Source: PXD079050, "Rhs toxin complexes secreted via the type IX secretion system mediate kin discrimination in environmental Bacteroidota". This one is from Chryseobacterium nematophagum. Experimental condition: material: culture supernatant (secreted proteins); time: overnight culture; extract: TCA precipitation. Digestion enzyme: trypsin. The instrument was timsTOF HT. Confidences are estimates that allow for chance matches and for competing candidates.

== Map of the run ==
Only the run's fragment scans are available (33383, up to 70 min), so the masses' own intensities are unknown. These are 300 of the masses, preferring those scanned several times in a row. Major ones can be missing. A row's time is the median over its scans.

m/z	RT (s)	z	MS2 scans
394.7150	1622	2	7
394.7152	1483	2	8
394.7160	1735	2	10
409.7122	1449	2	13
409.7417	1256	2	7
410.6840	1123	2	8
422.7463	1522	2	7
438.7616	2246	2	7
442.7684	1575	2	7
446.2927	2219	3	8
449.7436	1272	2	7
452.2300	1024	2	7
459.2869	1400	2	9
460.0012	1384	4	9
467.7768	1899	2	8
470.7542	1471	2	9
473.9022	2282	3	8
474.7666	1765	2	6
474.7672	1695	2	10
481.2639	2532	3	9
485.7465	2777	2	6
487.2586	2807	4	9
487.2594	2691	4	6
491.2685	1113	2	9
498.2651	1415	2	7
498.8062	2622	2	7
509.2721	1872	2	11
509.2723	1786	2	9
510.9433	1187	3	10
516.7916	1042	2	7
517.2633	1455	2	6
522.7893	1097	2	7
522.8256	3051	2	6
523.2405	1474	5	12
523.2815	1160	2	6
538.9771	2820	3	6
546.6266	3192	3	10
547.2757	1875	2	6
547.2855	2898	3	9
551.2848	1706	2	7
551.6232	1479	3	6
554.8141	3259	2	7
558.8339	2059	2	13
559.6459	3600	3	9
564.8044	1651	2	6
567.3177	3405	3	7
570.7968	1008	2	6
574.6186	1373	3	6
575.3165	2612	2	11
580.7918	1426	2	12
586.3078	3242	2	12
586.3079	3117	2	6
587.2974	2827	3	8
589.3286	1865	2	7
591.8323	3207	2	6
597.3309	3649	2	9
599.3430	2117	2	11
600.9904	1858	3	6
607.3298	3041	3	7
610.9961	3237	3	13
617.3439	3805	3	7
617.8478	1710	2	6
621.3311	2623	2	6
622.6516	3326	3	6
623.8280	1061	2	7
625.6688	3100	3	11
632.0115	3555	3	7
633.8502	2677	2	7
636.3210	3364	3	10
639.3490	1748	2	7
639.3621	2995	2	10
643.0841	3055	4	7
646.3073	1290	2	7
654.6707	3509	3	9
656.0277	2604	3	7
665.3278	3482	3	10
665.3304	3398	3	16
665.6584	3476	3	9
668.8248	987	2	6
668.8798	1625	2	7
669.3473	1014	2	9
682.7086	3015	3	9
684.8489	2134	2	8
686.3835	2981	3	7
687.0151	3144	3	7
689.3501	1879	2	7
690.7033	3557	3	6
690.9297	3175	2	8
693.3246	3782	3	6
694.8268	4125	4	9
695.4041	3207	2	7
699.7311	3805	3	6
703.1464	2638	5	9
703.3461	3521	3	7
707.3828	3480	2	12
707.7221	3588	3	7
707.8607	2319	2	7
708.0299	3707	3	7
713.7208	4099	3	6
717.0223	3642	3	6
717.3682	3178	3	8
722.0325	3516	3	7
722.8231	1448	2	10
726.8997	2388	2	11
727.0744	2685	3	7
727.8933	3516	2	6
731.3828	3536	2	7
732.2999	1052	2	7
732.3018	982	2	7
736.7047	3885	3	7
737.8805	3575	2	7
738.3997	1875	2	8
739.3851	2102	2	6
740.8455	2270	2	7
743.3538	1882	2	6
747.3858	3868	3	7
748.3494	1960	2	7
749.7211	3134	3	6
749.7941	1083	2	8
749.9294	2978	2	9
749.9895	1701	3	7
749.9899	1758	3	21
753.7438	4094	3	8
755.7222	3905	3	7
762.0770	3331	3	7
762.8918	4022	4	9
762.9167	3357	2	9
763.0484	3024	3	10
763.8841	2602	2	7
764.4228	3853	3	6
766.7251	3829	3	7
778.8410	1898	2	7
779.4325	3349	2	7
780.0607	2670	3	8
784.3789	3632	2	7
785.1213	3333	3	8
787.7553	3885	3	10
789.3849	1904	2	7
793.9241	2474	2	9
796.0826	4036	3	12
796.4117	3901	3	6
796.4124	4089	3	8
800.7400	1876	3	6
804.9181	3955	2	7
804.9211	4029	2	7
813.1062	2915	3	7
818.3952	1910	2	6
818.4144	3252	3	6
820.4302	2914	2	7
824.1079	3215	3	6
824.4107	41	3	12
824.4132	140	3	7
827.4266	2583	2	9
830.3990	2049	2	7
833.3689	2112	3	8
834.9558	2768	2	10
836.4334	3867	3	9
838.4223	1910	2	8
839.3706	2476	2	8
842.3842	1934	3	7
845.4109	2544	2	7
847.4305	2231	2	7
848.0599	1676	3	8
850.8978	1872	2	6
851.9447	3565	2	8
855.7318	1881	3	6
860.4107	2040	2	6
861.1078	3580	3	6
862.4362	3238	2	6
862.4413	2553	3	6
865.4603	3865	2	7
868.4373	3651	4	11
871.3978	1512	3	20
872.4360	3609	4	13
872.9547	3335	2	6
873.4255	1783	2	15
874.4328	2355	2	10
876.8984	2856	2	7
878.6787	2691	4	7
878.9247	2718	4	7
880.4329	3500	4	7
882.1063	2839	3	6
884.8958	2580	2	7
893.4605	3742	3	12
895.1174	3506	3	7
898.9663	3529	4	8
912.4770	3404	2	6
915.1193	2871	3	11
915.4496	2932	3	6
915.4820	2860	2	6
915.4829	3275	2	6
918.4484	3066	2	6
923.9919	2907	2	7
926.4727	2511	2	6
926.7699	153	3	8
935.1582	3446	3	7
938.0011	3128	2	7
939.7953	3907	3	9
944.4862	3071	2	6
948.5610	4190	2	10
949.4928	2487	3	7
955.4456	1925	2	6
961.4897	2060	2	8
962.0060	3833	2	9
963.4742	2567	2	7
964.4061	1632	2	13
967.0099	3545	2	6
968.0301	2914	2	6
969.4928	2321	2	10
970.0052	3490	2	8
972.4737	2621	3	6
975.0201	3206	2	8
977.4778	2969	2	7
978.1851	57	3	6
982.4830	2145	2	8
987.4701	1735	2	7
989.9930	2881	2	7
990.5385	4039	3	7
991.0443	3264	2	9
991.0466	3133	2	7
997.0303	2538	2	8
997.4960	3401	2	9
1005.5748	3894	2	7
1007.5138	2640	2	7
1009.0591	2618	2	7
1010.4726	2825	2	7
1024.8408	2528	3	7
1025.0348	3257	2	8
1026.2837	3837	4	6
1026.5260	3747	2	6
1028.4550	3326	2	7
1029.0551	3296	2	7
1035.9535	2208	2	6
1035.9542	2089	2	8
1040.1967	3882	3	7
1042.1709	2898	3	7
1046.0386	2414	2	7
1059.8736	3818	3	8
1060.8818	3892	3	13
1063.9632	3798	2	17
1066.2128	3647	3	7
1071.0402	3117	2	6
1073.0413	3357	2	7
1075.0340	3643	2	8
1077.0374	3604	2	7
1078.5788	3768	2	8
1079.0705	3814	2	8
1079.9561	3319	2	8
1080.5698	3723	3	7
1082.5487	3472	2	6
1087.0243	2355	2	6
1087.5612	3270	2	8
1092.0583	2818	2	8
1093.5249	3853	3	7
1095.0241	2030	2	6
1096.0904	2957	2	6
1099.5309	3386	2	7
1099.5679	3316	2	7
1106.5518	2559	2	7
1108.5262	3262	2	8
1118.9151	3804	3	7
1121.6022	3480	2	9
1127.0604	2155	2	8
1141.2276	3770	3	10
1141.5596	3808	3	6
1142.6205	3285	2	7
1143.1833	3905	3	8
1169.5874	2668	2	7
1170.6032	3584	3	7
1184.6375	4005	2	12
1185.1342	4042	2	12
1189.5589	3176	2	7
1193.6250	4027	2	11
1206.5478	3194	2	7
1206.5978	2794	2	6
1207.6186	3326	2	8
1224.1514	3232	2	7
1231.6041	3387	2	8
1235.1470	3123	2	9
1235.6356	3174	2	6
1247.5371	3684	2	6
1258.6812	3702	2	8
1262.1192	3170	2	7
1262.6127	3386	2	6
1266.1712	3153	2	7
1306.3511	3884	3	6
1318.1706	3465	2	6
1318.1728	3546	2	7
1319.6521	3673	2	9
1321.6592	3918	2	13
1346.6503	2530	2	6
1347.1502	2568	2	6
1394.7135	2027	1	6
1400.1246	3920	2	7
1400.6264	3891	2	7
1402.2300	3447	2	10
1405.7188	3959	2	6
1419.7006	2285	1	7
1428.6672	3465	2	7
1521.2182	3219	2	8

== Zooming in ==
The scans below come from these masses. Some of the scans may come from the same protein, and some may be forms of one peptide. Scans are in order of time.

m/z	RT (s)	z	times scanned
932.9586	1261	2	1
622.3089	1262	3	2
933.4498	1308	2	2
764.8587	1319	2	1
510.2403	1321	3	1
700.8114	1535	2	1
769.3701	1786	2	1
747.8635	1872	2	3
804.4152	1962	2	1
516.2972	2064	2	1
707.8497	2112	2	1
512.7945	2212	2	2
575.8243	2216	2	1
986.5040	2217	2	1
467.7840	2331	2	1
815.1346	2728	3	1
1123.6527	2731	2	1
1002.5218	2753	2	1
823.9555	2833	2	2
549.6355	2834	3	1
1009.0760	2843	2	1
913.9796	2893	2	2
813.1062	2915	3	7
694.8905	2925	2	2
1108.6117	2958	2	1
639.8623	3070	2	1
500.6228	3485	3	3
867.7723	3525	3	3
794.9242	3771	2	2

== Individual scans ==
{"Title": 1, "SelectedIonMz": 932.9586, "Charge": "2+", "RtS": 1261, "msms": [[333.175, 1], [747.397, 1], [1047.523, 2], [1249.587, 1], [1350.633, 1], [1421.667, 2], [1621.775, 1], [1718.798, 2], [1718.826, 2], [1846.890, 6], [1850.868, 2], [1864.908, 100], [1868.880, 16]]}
Fragment assignments:
1864.908,p
1421.667,y13
1718.798,b17
1047.523,y9
1621.775,y15
1350.633,y12
747.397,y7
1249.587,y11
333.175,y3
Likeliest peptide: GSVSLATSDHYTNAKGEK
How sure: high

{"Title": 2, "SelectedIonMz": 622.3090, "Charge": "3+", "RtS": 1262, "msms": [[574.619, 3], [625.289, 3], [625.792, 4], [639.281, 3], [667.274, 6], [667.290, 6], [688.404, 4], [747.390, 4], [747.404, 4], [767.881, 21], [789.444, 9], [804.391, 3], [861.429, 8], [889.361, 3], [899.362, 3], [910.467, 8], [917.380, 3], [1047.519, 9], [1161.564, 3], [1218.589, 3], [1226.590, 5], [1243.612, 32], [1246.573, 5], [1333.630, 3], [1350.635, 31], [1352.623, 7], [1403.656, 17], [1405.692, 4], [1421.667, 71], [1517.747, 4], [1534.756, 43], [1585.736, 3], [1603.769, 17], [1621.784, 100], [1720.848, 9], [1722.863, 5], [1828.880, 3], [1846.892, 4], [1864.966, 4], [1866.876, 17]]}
Same neutral mass as scan 1, at another charge and at about the same time. The peaks in common include scan 1's y7, y9, y12, y13 and y15.
Fragment assignments:
1621.784,y15
1421.667,y13
1534.756,y14
1350.635,y12
767.881,y14++
1603.769,y15-H2O
1403.656,y13-H2O
1720.848,y16
1047.519,y9
910.467,y8
747.404,y7
625.792,y11++ isotope
1517.747,y14-NH3
625.289,y11++
Likeliest peptide: GSVSLATSDHYTNAKGEK
How sure: very high

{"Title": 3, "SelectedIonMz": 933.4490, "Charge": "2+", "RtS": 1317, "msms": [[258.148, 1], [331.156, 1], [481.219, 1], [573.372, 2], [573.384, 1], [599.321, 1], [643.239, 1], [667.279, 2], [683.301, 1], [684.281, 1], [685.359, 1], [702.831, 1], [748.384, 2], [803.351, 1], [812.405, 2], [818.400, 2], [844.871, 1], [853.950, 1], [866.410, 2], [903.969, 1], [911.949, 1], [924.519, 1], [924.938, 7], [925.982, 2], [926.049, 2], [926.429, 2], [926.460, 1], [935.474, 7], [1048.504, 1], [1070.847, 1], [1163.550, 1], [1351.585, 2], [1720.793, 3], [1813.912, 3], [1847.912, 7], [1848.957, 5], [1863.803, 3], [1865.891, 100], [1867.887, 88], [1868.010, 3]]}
Fragment assignments: -
Likeliest peptide: no peptide assigned

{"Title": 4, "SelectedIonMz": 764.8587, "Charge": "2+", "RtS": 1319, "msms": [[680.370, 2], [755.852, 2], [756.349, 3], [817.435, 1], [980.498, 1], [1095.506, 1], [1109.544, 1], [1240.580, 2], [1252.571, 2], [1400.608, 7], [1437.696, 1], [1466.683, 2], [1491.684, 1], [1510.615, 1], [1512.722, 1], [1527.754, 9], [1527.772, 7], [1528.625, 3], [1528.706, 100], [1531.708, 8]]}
Fragment assignments:
1528.706,p
1400.608,y10
756.349,p-NH3++
755.852,p-H2O++
1240.580,y9
680.370,y5
1109.544,y8
980.498,y7
817.435,y6
Likeliest peptide: KC[+57.0215]MEYHTQYLR
How sure: high

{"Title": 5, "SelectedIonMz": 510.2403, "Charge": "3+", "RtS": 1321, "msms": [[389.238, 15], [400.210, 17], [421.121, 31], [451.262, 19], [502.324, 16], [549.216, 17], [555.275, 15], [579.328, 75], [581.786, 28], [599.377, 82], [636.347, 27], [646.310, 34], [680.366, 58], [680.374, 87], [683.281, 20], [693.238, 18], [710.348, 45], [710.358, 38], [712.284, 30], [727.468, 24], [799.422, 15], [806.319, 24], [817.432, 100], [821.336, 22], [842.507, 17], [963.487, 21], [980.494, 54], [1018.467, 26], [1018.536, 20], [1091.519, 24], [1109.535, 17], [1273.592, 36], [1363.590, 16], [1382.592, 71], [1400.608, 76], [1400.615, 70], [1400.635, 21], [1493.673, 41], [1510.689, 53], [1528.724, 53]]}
Same neutral mass as scan 4, at another charge and at about the same time. Shared peaks include scan 4's y5, y6, y7, y8 and y10.
Fragment assignments:
817.432,y6
680.374,y5
1400.608,y10
579.328,y4
1382.592,y10-H2O
980.494,y7
421.121,int. C[+57.0215]ME
712.284,b5
1091.519,y8-H2O
451.262,y3
549.216,b4
400.210,y6-H2O++
1109.535,y8
799.422,y6-H2O
555.275,y8++
Likeliest peptide: KC[+57.0215]MEYHTQYLR
How sure: very high

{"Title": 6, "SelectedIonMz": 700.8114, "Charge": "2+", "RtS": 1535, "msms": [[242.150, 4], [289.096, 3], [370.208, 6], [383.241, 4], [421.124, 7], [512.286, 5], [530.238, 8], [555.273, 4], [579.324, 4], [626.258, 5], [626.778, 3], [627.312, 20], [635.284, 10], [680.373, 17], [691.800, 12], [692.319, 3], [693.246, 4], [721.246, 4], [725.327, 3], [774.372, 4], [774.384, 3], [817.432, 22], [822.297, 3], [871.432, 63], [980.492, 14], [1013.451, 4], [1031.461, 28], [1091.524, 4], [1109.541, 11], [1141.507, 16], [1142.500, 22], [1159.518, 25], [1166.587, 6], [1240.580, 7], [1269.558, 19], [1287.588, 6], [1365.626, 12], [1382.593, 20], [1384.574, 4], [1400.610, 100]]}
Compared with scan 5, this peptide measures about 128.09 Da lighter. The peaks in common include scan 5's y4, y5, y6, y7, y8 and y8++. Shifted by that mass: that scan's b4 to 421.124 (b3 here).
Fragment assignments:
1400.610,p
817.432,y6
680.373,y5
980.492,y7
691.800,p-H2O++
1109.541,y8
530.238,int. YHTQ
421.124,b3
1240.580,y9
721.246,b5
1091.524,y8-H2O
579.324,y4
555.273,y8++
693.246,a5
822.297,b6
Likeliest peptide: C[+57.0215]MEYHTQYLR
How sure: very high

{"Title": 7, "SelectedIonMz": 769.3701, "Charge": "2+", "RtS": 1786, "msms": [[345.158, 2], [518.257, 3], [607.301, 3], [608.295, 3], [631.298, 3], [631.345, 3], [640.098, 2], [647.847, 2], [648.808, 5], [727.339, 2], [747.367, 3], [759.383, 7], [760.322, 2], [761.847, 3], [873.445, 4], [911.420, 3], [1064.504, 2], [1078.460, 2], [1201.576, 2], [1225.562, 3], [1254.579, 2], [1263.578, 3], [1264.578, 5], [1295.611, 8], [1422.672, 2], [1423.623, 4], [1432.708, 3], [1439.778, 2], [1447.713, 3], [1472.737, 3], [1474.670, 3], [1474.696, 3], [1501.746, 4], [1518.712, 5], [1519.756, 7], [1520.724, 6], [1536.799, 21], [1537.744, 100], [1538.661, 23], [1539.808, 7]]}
Fragment assignments:
1295.611,y11
873.445,y7
631.345,y5
518.257,y4
Likeliest peptide: IEAGYMNQIQENK
How sure: high

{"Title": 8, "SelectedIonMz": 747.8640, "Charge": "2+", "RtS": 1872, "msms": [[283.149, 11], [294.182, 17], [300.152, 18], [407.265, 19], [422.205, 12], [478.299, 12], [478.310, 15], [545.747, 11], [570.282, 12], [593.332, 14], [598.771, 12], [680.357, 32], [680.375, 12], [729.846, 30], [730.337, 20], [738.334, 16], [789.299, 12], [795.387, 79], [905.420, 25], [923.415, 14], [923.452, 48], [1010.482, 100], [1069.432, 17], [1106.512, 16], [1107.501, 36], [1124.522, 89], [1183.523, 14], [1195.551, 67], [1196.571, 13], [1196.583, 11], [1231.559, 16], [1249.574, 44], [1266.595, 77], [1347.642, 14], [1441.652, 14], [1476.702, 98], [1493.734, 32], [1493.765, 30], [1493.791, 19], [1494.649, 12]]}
Fragment assignments: -
Likeliest peptide: unidentified
A peptide near this m/z would explain some peaks: QVAANSQDSDALFK (2+, m/z 747.36): y2 294.182, y3 407.265, y4 478.299, y5 593.332, y6 680.357, y7 795.387, y8 923.452, y9 1010.482, y10 1124.522, y11 1195.551, y12 1266.595

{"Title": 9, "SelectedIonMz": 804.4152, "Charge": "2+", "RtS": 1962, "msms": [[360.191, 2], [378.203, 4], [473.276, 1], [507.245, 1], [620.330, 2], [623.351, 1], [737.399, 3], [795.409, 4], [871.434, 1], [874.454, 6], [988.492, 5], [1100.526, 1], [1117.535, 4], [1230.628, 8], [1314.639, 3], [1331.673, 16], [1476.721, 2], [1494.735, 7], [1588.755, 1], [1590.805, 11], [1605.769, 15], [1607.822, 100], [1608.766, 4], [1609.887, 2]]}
Fragment assignments:
1607.822,p
1331.673,y11
1230.628,y10
1494.735,y12
874.454,y7
988.492,y8
1117.535,y9
795.409,p-H2O++
378.203,b3
737.399,y6
1314.639,y11-NH3
360.191,b3-H2O
620.330,b5
1476.721,y12-H2O
871.434,b7
623.351,y5
473.276,b4-H2O
507.245,int. YTIE
1100.526,y9-NH3
Likeliest peptide: IYTIENHNTSFIR
How sure: very high

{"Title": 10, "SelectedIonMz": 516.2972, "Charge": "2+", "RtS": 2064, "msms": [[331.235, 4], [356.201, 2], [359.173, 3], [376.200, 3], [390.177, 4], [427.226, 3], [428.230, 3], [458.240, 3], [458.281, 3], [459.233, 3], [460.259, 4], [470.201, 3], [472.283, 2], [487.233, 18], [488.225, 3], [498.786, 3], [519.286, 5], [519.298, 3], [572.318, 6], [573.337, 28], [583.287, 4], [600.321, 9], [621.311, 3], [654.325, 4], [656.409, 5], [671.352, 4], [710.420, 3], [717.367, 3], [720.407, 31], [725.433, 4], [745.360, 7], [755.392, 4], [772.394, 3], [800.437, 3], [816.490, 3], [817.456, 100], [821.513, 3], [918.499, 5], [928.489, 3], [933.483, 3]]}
Fragment assignments:
817.456,y7
720.407,y6
573.337,y5
487.233,int. PFNQ
918.499,y8
331.235,y3
671.352,int. PFNQLA
390.177,int. FNQ
359.173,int. PFN
800.437,y7-NH3
Likeliest peptide: LTPFNQLAK
How sure: very high

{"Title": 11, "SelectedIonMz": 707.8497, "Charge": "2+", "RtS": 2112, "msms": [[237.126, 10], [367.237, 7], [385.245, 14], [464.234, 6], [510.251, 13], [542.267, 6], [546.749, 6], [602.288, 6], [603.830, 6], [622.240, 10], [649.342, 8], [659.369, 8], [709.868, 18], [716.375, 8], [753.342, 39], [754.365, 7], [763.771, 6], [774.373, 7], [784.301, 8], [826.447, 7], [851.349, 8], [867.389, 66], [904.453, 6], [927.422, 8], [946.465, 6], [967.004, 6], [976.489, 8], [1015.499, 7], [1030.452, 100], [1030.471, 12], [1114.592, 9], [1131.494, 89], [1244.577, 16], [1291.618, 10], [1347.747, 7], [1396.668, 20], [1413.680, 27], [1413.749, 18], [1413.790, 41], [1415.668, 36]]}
Fragment assignments:
1030.452,y8
1131.494,y9
867.389,y7
753.342,y6
1244.577,y10
385.245,b4
510.251,y4
367.237,b4-H2O
Likeliest peptide: GIITYNNEFDTK
How sure: very high

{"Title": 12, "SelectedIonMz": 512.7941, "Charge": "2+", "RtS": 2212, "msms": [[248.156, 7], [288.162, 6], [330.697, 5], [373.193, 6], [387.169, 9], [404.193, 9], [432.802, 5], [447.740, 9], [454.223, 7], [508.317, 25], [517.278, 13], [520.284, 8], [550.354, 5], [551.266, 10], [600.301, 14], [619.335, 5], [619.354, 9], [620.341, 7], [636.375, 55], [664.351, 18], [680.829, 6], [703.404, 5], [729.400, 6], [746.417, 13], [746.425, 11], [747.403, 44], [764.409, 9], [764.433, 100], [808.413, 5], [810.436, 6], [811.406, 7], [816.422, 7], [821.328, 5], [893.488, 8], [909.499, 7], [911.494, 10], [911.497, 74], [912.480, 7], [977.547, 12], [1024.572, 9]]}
Fragment assignments:
764.433,y6
911.497,y7
636.375,y5
747.403,y6-NH3
508.317,y4
664.351,b5
517.278,b4
746.417,y6-H2O
551.266,int. FQQF
404.193,int. FQQ
447.740,y7-NH3++
619.354,y5-NH3
893.488,y7-H2O
248.156,y2
Likeliest peptide: IFQQFITK
How sure: very high

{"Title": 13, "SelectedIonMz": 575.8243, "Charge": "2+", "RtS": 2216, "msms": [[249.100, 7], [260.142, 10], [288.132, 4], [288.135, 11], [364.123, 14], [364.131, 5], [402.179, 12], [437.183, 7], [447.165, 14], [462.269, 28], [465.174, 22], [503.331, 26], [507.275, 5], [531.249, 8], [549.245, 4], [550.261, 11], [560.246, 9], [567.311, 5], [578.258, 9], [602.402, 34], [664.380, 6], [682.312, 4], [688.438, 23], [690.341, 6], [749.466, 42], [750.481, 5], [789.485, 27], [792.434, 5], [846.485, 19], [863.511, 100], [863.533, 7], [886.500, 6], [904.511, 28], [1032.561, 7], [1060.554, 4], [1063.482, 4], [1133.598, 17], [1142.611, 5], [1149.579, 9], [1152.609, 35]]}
Fragment assignments:
863.511,y7
749.466,y6
602.402,y5
503.331,y4
846.485,y7-NH3
402.179,b3
288.135,b2
260.142,a2
1032.561,y8-NH3
567.311,p-NH3++
549.245,b4
Likeliest peptide: TWNFVSLKR
How sure: very high

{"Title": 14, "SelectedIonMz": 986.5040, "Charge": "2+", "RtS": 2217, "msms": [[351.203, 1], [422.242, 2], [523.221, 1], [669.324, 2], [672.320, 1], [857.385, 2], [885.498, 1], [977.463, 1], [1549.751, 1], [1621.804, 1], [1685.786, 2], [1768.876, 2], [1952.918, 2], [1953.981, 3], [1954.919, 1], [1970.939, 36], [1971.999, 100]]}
Fragment assignments:
1971.999,p
422.242,y4
1768.876,b15
672.320,b6
885.498,y8
1621.804,b14
351.203,y3
Likeliest peptide: GEKVEETQWHNLVAFGK
How sure: high

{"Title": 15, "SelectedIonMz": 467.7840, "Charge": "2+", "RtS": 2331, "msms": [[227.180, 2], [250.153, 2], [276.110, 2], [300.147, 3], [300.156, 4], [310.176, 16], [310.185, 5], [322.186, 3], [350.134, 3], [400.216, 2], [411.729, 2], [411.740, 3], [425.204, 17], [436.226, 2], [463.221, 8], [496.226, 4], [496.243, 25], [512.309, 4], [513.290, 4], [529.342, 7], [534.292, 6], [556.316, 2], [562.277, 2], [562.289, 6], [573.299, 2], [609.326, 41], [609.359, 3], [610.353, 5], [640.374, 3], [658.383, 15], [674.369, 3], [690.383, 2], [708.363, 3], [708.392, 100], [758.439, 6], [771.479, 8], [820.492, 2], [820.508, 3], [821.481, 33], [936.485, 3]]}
Fragment assignments:
708.392,y6
609.326,y5
821.481,y7
496.243,y4
425.204,y3
310.176,y2
463.221,int. LADY
300.156,int. LAD
350.134,int. ADY
690.383,y6-H2O
Likeliest peptide: LLVLADYK
How sure: very high

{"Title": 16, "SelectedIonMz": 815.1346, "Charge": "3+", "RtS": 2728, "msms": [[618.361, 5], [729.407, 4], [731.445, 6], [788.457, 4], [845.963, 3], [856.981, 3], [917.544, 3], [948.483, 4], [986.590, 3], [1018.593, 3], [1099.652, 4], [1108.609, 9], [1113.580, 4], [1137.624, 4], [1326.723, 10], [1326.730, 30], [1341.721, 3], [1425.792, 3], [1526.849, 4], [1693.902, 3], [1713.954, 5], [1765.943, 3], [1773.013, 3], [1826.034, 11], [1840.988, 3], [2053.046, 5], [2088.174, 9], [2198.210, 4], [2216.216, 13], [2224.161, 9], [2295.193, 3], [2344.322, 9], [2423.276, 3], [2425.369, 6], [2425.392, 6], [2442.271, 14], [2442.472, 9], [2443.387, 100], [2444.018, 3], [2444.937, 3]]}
Fragment assignments:
2443.387,p
2216.216,y20
1826.034,y17
1326.723,y12
2344.322,y21
1108.609,y20++
2088.174,y19
731.445,b6
618.361,b5
1099.652,b10-H2O
788.457,y7
1526.849,y14
2198.210,y20-H2O
729.407,b13++
986.590,y9
917.544,b8
1425.792,y13
1018.593,b9
856.981,y16++
Likeliest peptide: VKQYVLSVTVPNEVVDKVVAEK
How sure: high

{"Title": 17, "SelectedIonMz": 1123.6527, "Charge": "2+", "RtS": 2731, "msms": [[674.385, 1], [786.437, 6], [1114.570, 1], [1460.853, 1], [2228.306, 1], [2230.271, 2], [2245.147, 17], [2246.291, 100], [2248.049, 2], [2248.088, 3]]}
Fragment assignments:
2246.291,p
786.437,b7
1460.853,y13
674.385,y6
Likeliest peptide: TKIENTVPLVVQHLQNIATK
How sure: low

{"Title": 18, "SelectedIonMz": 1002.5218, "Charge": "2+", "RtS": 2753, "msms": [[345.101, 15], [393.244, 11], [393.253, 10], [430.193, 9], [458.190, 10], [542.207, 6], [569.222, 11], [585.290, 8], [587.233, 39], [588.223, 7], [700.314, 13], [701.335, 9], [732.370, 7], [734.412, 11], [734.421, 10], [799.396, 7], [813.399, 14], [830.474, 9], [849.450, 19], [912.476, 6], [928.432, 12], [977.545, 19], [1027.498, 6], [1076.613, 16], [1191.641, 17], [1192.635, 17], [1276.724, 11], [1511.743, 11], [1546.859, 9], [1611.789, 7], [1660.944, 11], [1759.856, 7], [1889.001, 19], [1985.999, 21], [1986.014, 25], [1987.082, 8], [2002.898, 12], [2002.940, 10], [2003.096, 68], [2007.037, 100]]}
Fragment assignments:
587.233,b6
849.450,y7
1889.001,y17
977.545,y8
1192.635,y10 isotope
1191.641,y10
1076.613,y9
345.101,b4
813.399,b8
700.314,b7
928.432,b9
569.222,b6-H2O
458.190,b5
393.253,y3
734.421,y6
1546.859,y13
430.193,a5
830.474,y14++
1611.789,b15
1027.498,b10
Likeliest peptide: DGGDIELIDVKDNQVFVK
How sure: very high

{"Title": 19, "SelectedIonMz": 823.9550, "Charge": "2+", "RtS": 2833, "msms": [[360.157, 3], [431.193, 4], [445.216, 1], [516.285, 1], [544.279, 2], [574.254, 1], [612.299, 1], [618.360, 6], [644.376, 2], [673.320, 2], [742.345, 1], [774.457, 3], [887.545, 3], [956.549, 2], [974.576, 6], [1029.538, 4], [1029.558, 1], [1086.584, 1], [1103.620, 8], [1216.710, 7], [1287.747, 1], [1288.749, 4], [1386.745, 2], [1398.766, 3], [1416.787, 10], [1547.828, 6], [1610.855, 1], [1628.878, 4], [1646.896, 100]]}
Fragment assignments:
1646.896,p
1416.787,y12
1103.620,y9
1216.710,y10
1547.828,y13
618.360,y5
974.576,y8
1029.538,b9
431.193,b4
360.157,b3
1398.766,y12-H2O
887.545,y7
774.457,y6
544.279,b5
644.376,y11++
1386.745,b12
956.549,y8-H2O
673.320,b6
516.285,a5
1287.747,y11
1086.584,y9-NH3
742.345,b7-H2O
Likeliest peptide: VMEALESIRPFLNK
How sure: very high

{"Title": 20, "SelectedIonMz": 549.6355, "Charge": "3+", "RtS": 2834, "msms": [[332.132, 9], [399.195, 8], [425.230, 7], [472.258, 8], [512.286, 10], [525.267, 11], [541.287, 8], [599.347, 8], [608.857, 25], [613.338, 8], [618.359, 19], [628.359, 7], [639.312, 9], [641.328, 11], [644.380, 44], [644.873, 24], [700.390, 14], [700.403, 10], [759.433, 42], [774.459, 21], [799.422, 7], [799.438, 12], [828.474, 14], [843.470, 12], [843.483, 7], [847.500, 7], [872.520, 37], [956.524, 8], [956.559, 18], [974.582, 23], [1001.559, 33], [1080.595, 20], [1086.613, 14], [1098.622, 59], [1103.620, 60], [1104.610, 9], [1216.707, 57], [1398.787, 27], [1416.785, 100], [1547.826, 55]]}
Same neutral mass as scan 19, at another charge and at about the same time. Shared peaks include scan 19's y5, y6, y8, y9, y10, y11++, y12 and y13.
Fragment assignments:
1416.785,y12
1103.620,y9
1216.707,y10
1547.826,y13
644.380,y11++
1398.787,y12-H2O
608.857,y10++
974.582,y8
774.459,y6
618.359,y5
700.390,y12-NH3++
472.258,int. PFLN
Likeliest peptide: VMEALESIRPFLNK
How sure: very high

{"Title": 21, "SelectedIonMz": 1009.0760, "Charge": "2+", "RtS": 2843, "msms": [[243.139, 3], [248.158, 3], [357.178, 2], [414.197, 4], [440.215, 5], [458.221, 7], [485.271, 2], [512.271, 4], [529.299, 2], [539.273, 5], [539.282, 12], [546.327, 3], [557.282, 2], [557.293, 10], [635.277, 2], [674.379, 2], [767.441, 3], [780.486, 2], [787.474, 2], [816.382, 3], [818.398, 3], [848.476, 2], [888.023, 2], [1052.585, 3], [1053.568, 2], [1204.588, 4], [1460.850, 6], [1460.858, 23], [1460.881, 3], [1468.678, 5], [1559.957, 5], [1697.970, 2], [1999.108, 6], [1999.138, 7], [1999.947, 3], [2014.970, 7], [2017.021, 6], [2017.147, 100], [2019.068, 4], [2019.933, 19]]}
Fragment assignments:
2017.147,p
1460.858,y13
539.282,b5-H2O
557.293,b5
458.221,b4
1559.957,y14
440.215,b4-H2O
1052.585,y9
767.441,b7
248.158,y2
546.327,y5
357.178,b3
674.379,y6
888.023,y16++
848.476,b8-H2O
787.474,y7
529.299,y5-NH3
Likeliest peptide: IENTVPLVVQHLQNIATK
How sure: very high

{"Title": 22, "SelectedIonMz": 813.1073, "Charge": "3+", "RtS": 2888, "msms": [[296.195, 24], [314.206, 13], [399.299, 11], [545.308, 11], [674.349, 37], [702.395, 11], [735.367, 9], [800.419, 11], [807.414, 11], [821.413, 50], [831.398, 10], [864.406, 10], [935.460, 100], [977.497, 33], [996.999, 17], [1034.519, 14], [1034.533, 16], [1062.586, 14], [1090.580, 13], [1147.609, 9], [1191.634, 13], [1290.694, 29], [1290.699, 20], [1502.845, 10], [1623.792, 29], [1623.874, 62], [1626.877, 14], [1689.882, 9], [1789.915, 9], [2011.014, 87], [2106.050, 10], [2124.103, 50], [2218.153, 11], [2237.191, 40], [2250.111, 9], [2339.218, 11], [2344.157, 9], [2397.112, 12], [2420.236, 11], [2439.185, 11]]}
Fragment assignments:
935.460,y8
2011.014,y18
821.413,y7
2124.103,y19
2237.191,y20
674.349,y6
977.497,y17++
1290.694,b12
296.195,b3-H2O
996.999,y18-H2O++
1034.533,y9
1062.586,b10
314.206,b3
545.308,y5
702.395,b13++
1502.845,b14
1147.609,y10
1689.882,y15
Likeliest peptide: VTLIGYTGKEVEIVNFENGNIK
How sure: very high

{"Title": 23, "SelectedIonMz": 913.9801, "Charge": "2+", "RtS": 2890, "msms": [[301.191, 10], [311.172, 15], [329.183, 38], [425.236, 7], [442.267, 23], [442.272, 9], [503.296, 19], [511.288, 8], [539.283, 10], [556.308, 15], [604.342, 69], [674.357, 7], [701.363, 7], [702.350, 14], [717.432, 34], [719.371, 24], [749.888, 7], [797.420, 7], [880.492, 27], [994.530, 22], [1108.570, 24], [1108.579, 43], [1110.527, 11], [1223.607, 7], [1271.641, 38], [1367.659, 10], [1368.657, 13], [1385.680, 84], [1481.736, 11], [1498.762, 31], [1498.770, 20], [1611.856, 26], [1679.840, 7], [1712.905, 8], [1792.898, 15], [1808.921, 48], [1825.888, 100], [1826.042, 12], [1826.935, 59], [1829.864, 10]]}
Fragment assignments:
1385.680,y11
604.342,y5
1826.935,p
1108.579,y9
329.183,b3
1271.641,y10
717.432,y6
1498.762,y12
880.492,y7
1611.856,y13
719.371,b6
442.267,b4
994.530,y8
503.296,y4
311.172,b3-H2O
556.308,b5
702.350,b6-NH3
1368.657,y11-NH3
1481.736,y12-NH3
1110.527,b9
301.191,a3
539.283,b5-NH3
1367.659,y11-H2O
1712.905,y14
1223.607,b10
425.236,b4-NH3
797.420,y13-H2O++
749.888,y12++
701.363,b6-H2O
Likeliest peptide: NTLINYNNYITNLTR
How sure: very high

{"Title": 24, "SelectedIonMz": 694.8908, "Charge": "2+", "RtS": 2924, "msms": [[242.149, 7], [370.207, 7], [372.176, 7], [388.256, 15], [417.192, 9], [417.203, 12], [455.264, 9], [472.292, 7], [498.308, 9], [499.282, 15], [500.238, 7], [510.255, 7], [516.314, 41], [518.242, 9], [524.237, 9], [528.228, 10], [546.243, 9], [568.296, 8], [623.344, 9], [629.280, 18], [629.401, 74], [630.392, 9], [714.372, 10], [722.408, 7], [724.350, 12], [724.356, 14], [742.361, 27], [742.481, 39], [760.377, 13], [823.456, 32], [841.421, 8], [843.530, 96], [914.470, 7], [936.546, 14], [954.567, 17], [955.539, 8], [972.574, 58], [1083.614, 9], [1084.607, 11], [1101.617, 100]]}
Fragment assignments:
1101.617,y9
843.530,y7
629.401,y5
972.574,y8
516.314,y4
742.481,y6
742.361,b7-H2O
629.280,b6-H2O
954.567,y8-H2O
388.256,y3
499.282,y4-NH3
760.377,b7
417.203,b4
1084.607,y9-NH3
528.228,b5-H2O
498.308,y4-H2O
1083.614,y9-H2O
546.243,b5
955.539,y8-NH3
370.207,int. IQQ
372.176,int. IEE
242.149,int. IQ
Likeliest peptide: SSIEETLIQQLK
How sure: very high

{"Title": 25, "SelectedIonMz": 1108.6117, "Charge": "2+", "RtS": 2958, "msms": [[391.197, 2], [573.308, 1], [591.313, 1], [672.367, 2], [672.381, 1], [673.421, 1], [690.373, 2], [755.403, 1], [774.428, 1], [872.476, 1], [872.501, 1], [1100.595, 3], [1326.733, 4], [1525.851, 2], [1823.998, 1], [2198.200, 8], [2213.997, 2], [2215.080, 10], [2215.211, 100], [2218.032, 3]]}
Against scan 16, this peptide measures about 227.17 Da lighter. The peaks in common include that scan's y12. Shifted by that mass: that scan's b5 to 391.197 (b3 here), b8 to 690.373 (b6 here).
Fragment assignments:
1326.733,y12
672.367,b6-H2O
391.197,b3
690.373,b6
872.476,b8-H2O
673.421,y6
573.308,b5-H2O
591.313,b5
755.403,y14-NH3++
Likeliest peptide: QYVLSVTVPNEVVDKVVAEK
How sure: high

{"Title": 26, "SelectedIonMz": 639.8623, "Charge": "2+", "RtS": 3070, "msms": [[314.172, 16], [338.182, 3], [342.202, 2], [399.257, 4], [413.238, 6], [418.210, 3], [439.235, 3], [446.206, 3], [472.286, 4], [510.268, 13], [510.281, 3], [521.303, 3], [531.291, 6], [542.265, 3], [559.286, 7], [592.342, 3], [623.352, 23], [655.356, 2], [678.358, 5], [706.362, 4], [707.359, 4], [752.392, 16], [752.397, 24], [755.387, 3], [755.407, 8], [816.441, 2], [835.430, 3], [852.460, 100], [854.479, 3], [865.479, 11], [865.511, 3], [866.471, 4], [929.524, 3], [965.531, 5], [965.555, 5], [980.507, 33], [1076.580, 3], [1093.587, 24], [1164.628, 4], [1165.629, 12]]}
Fragment assignments:
980.507,y8
1093.587,y9
623.352,y5
752.392,y6
314.172,int. EIA
510.268,y4
1165.629,y10 isotope
865.479,y7
413.238,b4
1164.628,y10
439.235,y3
338.182,y2
342.202,int. LDL
Likeliest peptide: LALDLEIATYR at M+1
How sure: high

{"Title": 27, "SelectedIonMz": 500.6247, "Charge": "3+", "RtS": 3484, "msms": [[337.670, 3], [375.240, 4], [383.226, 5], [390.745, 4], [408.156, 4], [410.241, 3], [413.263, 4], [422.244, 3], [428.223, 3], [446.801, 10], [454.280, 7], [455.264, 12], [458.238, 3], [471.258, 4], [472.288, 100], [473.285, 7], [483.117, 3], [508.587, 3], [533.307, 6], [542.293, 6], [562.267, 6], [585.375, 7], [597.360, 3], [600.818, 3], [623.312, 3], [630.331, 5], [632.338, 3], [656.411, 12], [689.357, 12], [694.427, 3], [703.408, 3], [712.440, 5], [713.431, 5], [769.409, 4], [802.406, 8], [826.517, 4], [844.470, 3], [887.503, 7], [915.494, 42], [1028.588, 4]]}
Fragment assignments: -
Likeliest peptide: unassigned

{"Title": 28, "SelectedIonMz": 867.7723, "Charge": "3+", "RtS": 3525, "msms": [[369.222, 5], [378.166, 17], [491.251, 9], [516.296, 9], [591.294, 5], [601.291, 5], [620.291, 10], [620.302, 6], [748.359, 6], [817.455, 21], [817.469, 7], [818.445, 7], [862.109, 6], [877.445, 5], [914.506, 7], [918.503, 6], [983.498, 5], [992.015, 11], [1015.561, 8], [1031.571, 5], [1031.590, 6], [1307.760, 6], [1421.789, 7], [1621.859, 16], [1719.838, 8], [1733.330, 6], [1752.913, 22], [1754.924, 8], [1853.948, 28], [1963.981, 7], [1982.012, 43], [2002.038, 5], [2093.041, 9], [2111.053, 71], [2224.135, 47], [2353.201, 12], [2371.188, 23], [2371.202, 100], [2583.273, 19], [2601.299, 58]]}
Fragment assignments:
2371.202,y20
2111.053,y18
2601.299,p
2224.135,y19
1982.012,y17
1853.948,y16
1752.913,y15
817.455,y7
378.166,b3
1621.859,y14
2353.201,y20-H2O
620.291,b5
516.296,y9++
491.251,b4
2093.041,y18-H2O
1963.981,y17-H2O
1421.789,y12
918.503,y8
1031.590,y9
748.359,b6
Likeliest peptide: TEFLEQTMAEDFKLTPFNQLAK
How sure: very high

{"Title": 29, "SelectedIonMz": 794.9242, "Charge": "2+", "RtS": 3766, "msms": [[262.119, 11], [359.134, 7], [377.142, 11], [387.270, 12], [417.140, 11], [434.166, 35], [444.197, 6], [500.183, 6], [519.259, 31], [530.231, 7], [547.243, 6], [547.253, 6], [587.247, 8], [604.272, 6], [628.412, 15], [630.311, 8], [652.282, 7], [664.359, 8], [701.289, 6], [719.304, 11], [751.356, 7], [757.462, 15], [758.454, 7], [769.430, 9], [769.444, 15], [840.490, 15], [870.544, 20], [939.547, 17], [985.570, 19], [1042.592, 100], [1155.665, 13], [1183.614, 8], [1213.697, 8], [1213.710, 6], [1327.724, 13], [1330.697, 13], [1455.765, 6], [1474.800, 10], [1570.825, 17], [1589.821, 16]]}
Fragment assignments:
1042.592,y9
434.166,b4
519.259,a5
870.544,y7
985.570,y8
757.462,y6
628.412,y5
1155.665,y10
1327.724,y12
387.270,y3
262.119,b2
417.140,b4-NH3
719.304,b7
377.142,b3
1474.800,y13
587.247,b6-NH3
664.359,y12++
530.231,b5-NH3
359.134,b3-H2O
604.272,b6
701.289,b7-H2O
547.253,b5
Likeliest peptide: NFDGIGDLEQLLVR
How sure: very high

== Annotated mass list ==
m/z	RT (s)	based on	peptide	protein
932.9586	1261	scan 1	GSVSLATSDHYTNAKGEK	ssb
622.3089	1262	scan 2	GSVSLATSDHYTNAKGEK	ssb
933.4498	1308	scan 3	unlabelled	-
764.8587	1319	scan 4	KC[+57.0215]MEYHTQYLR	Uncharacterized protein (A0A3M7L6N4)
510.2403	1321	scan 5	KC[+57.0215]MEYHTQYLR	Uncharacterized protein (A0A3M7L6N4)
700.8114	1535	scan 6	C[+57.0215]MEYHTQYLR	Uncharacterized protein (A0A3M7L6N4)
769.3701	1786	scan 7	IEAGYMNQIQENK	DUF2490 domain-containing protein (A0A3M7LCB8)
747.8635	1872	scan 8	unlabelled	-
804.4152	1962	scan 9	IYTIENHNTSFIR	Sugar epimerase (A0A3M7LBE6)
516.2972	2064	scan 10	LTPFNQLAK	Uncharacterized protein (A0A3M7L6N4)
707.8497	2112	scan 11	GIITYNNEFDTK	Sugar epimerase (A0A3M7LBE6)
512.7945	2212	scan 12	IFQQFITK	DUF2490 domain-containing protein (A0A3M7LCB8)
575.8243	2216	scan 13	TWNFVSLKR	SnoaL-like domain-containing protein (A0A3M7LCG9)
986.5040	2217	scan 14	GEKVEETQWHNLVAFGK	ssb
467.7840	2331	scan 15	LLVLADYK	Sugar epimerase (A0A3M7LBE6)
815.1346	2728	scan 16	VKQYVLSVTVPNEVVDKVVAEK	SnoaL-like domain-containing protein (A0A3M7LCG9)
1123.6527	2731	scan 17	TKIENTVPLVVQHLQNIATK (uncertain)	Uncharacterized protein (A0A3M7L6N4), if the peptide is right
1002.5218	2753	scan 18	DGGDIELIDVKDNQVFVK	NifU family protein (A0A3M7TFJ0)
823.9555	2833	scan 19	VMEALESIRPFLNK	NifU family protein (A0A3M7TFJ0)
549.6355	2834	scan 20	VMEALESIRPFLNK	NifU family protein (A0A3M7TFJ0)
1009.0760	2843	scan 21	IENTVPLVVQHLQNIATK	Uncharacterized protein (A0A3M7L6N4)
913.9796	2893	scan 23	NTLINYNNYITNLTR	Uncharacterized protein (A0A3M7L6N4)
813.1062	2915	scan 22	VTLIGYTGKEVEIVNFENGNIK	ssb
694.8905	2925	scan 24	SSIEETLIQQLK	SnoaL-like domain-containing protein (A0A3M7LCG9)
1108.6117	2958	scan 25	QYVLSVTVPNEVVDKVVAEK	SnoaL-like domain-containing protein (A0A3M7LCG9)
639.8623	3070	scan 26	LALDLEIATYR at M+1	KRT1 of Homo sapiens (or a close relative), a contaminant
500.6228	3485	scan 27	unlabelled	-
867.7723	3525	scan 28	TEFLEQTMAEDFKLTPFNQLAK	Uncharacterized protein (A0A3M7L6N4)
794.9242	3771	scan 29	NFDGIGDLEQLLVR	DUF2490 domain-containing protein (A0A3M7LCB8)

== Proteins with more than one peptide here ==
- Scans 1, 2, 14 and 22: 3 peptides of Single-stranded DNA-binding protein (ssb, A0A3M7TI54). These scans cover residues 7-60 of its 110 residues.
- Scans 4, 5, 6, 10, 21, 23 and 28: 6 peptides of Uncharacterized protein (D1632_12245, A0A3M7L6N4). These scans cover residues 40-57, 103-128 and 172-193 of its 193 residues. Scan 17 may belong here too.
- Scans 7, 12 and 29: 3 peptides of DUF2490 domain-containing protein (D1632_08875, A0A3M7LCB8). These scans cover residues 52-65, 104-111 and 194-206 of its 224 residues.
- Scans 9, 11 and 15: 3 peptides of Sugar epimerase (D1632_06610, A0A3M7LBE6). These scans cover residues 17-28, 33-45 and 115-122 of its 139 residues.
- Scans 13, 16, 24 and 25: 4 peptides of SnoaL-like domain-containing protein (D1632_09170, A0A3M7LCG9). These scans cover residues 92-100 and 139-172 of its 174 residues.
- Scans 18, 19 and 20: 2 peptides of NifU family protein (D1631_07335, A0A3M7TFJ0). These scans cover residues 14-45 of its 82 residues.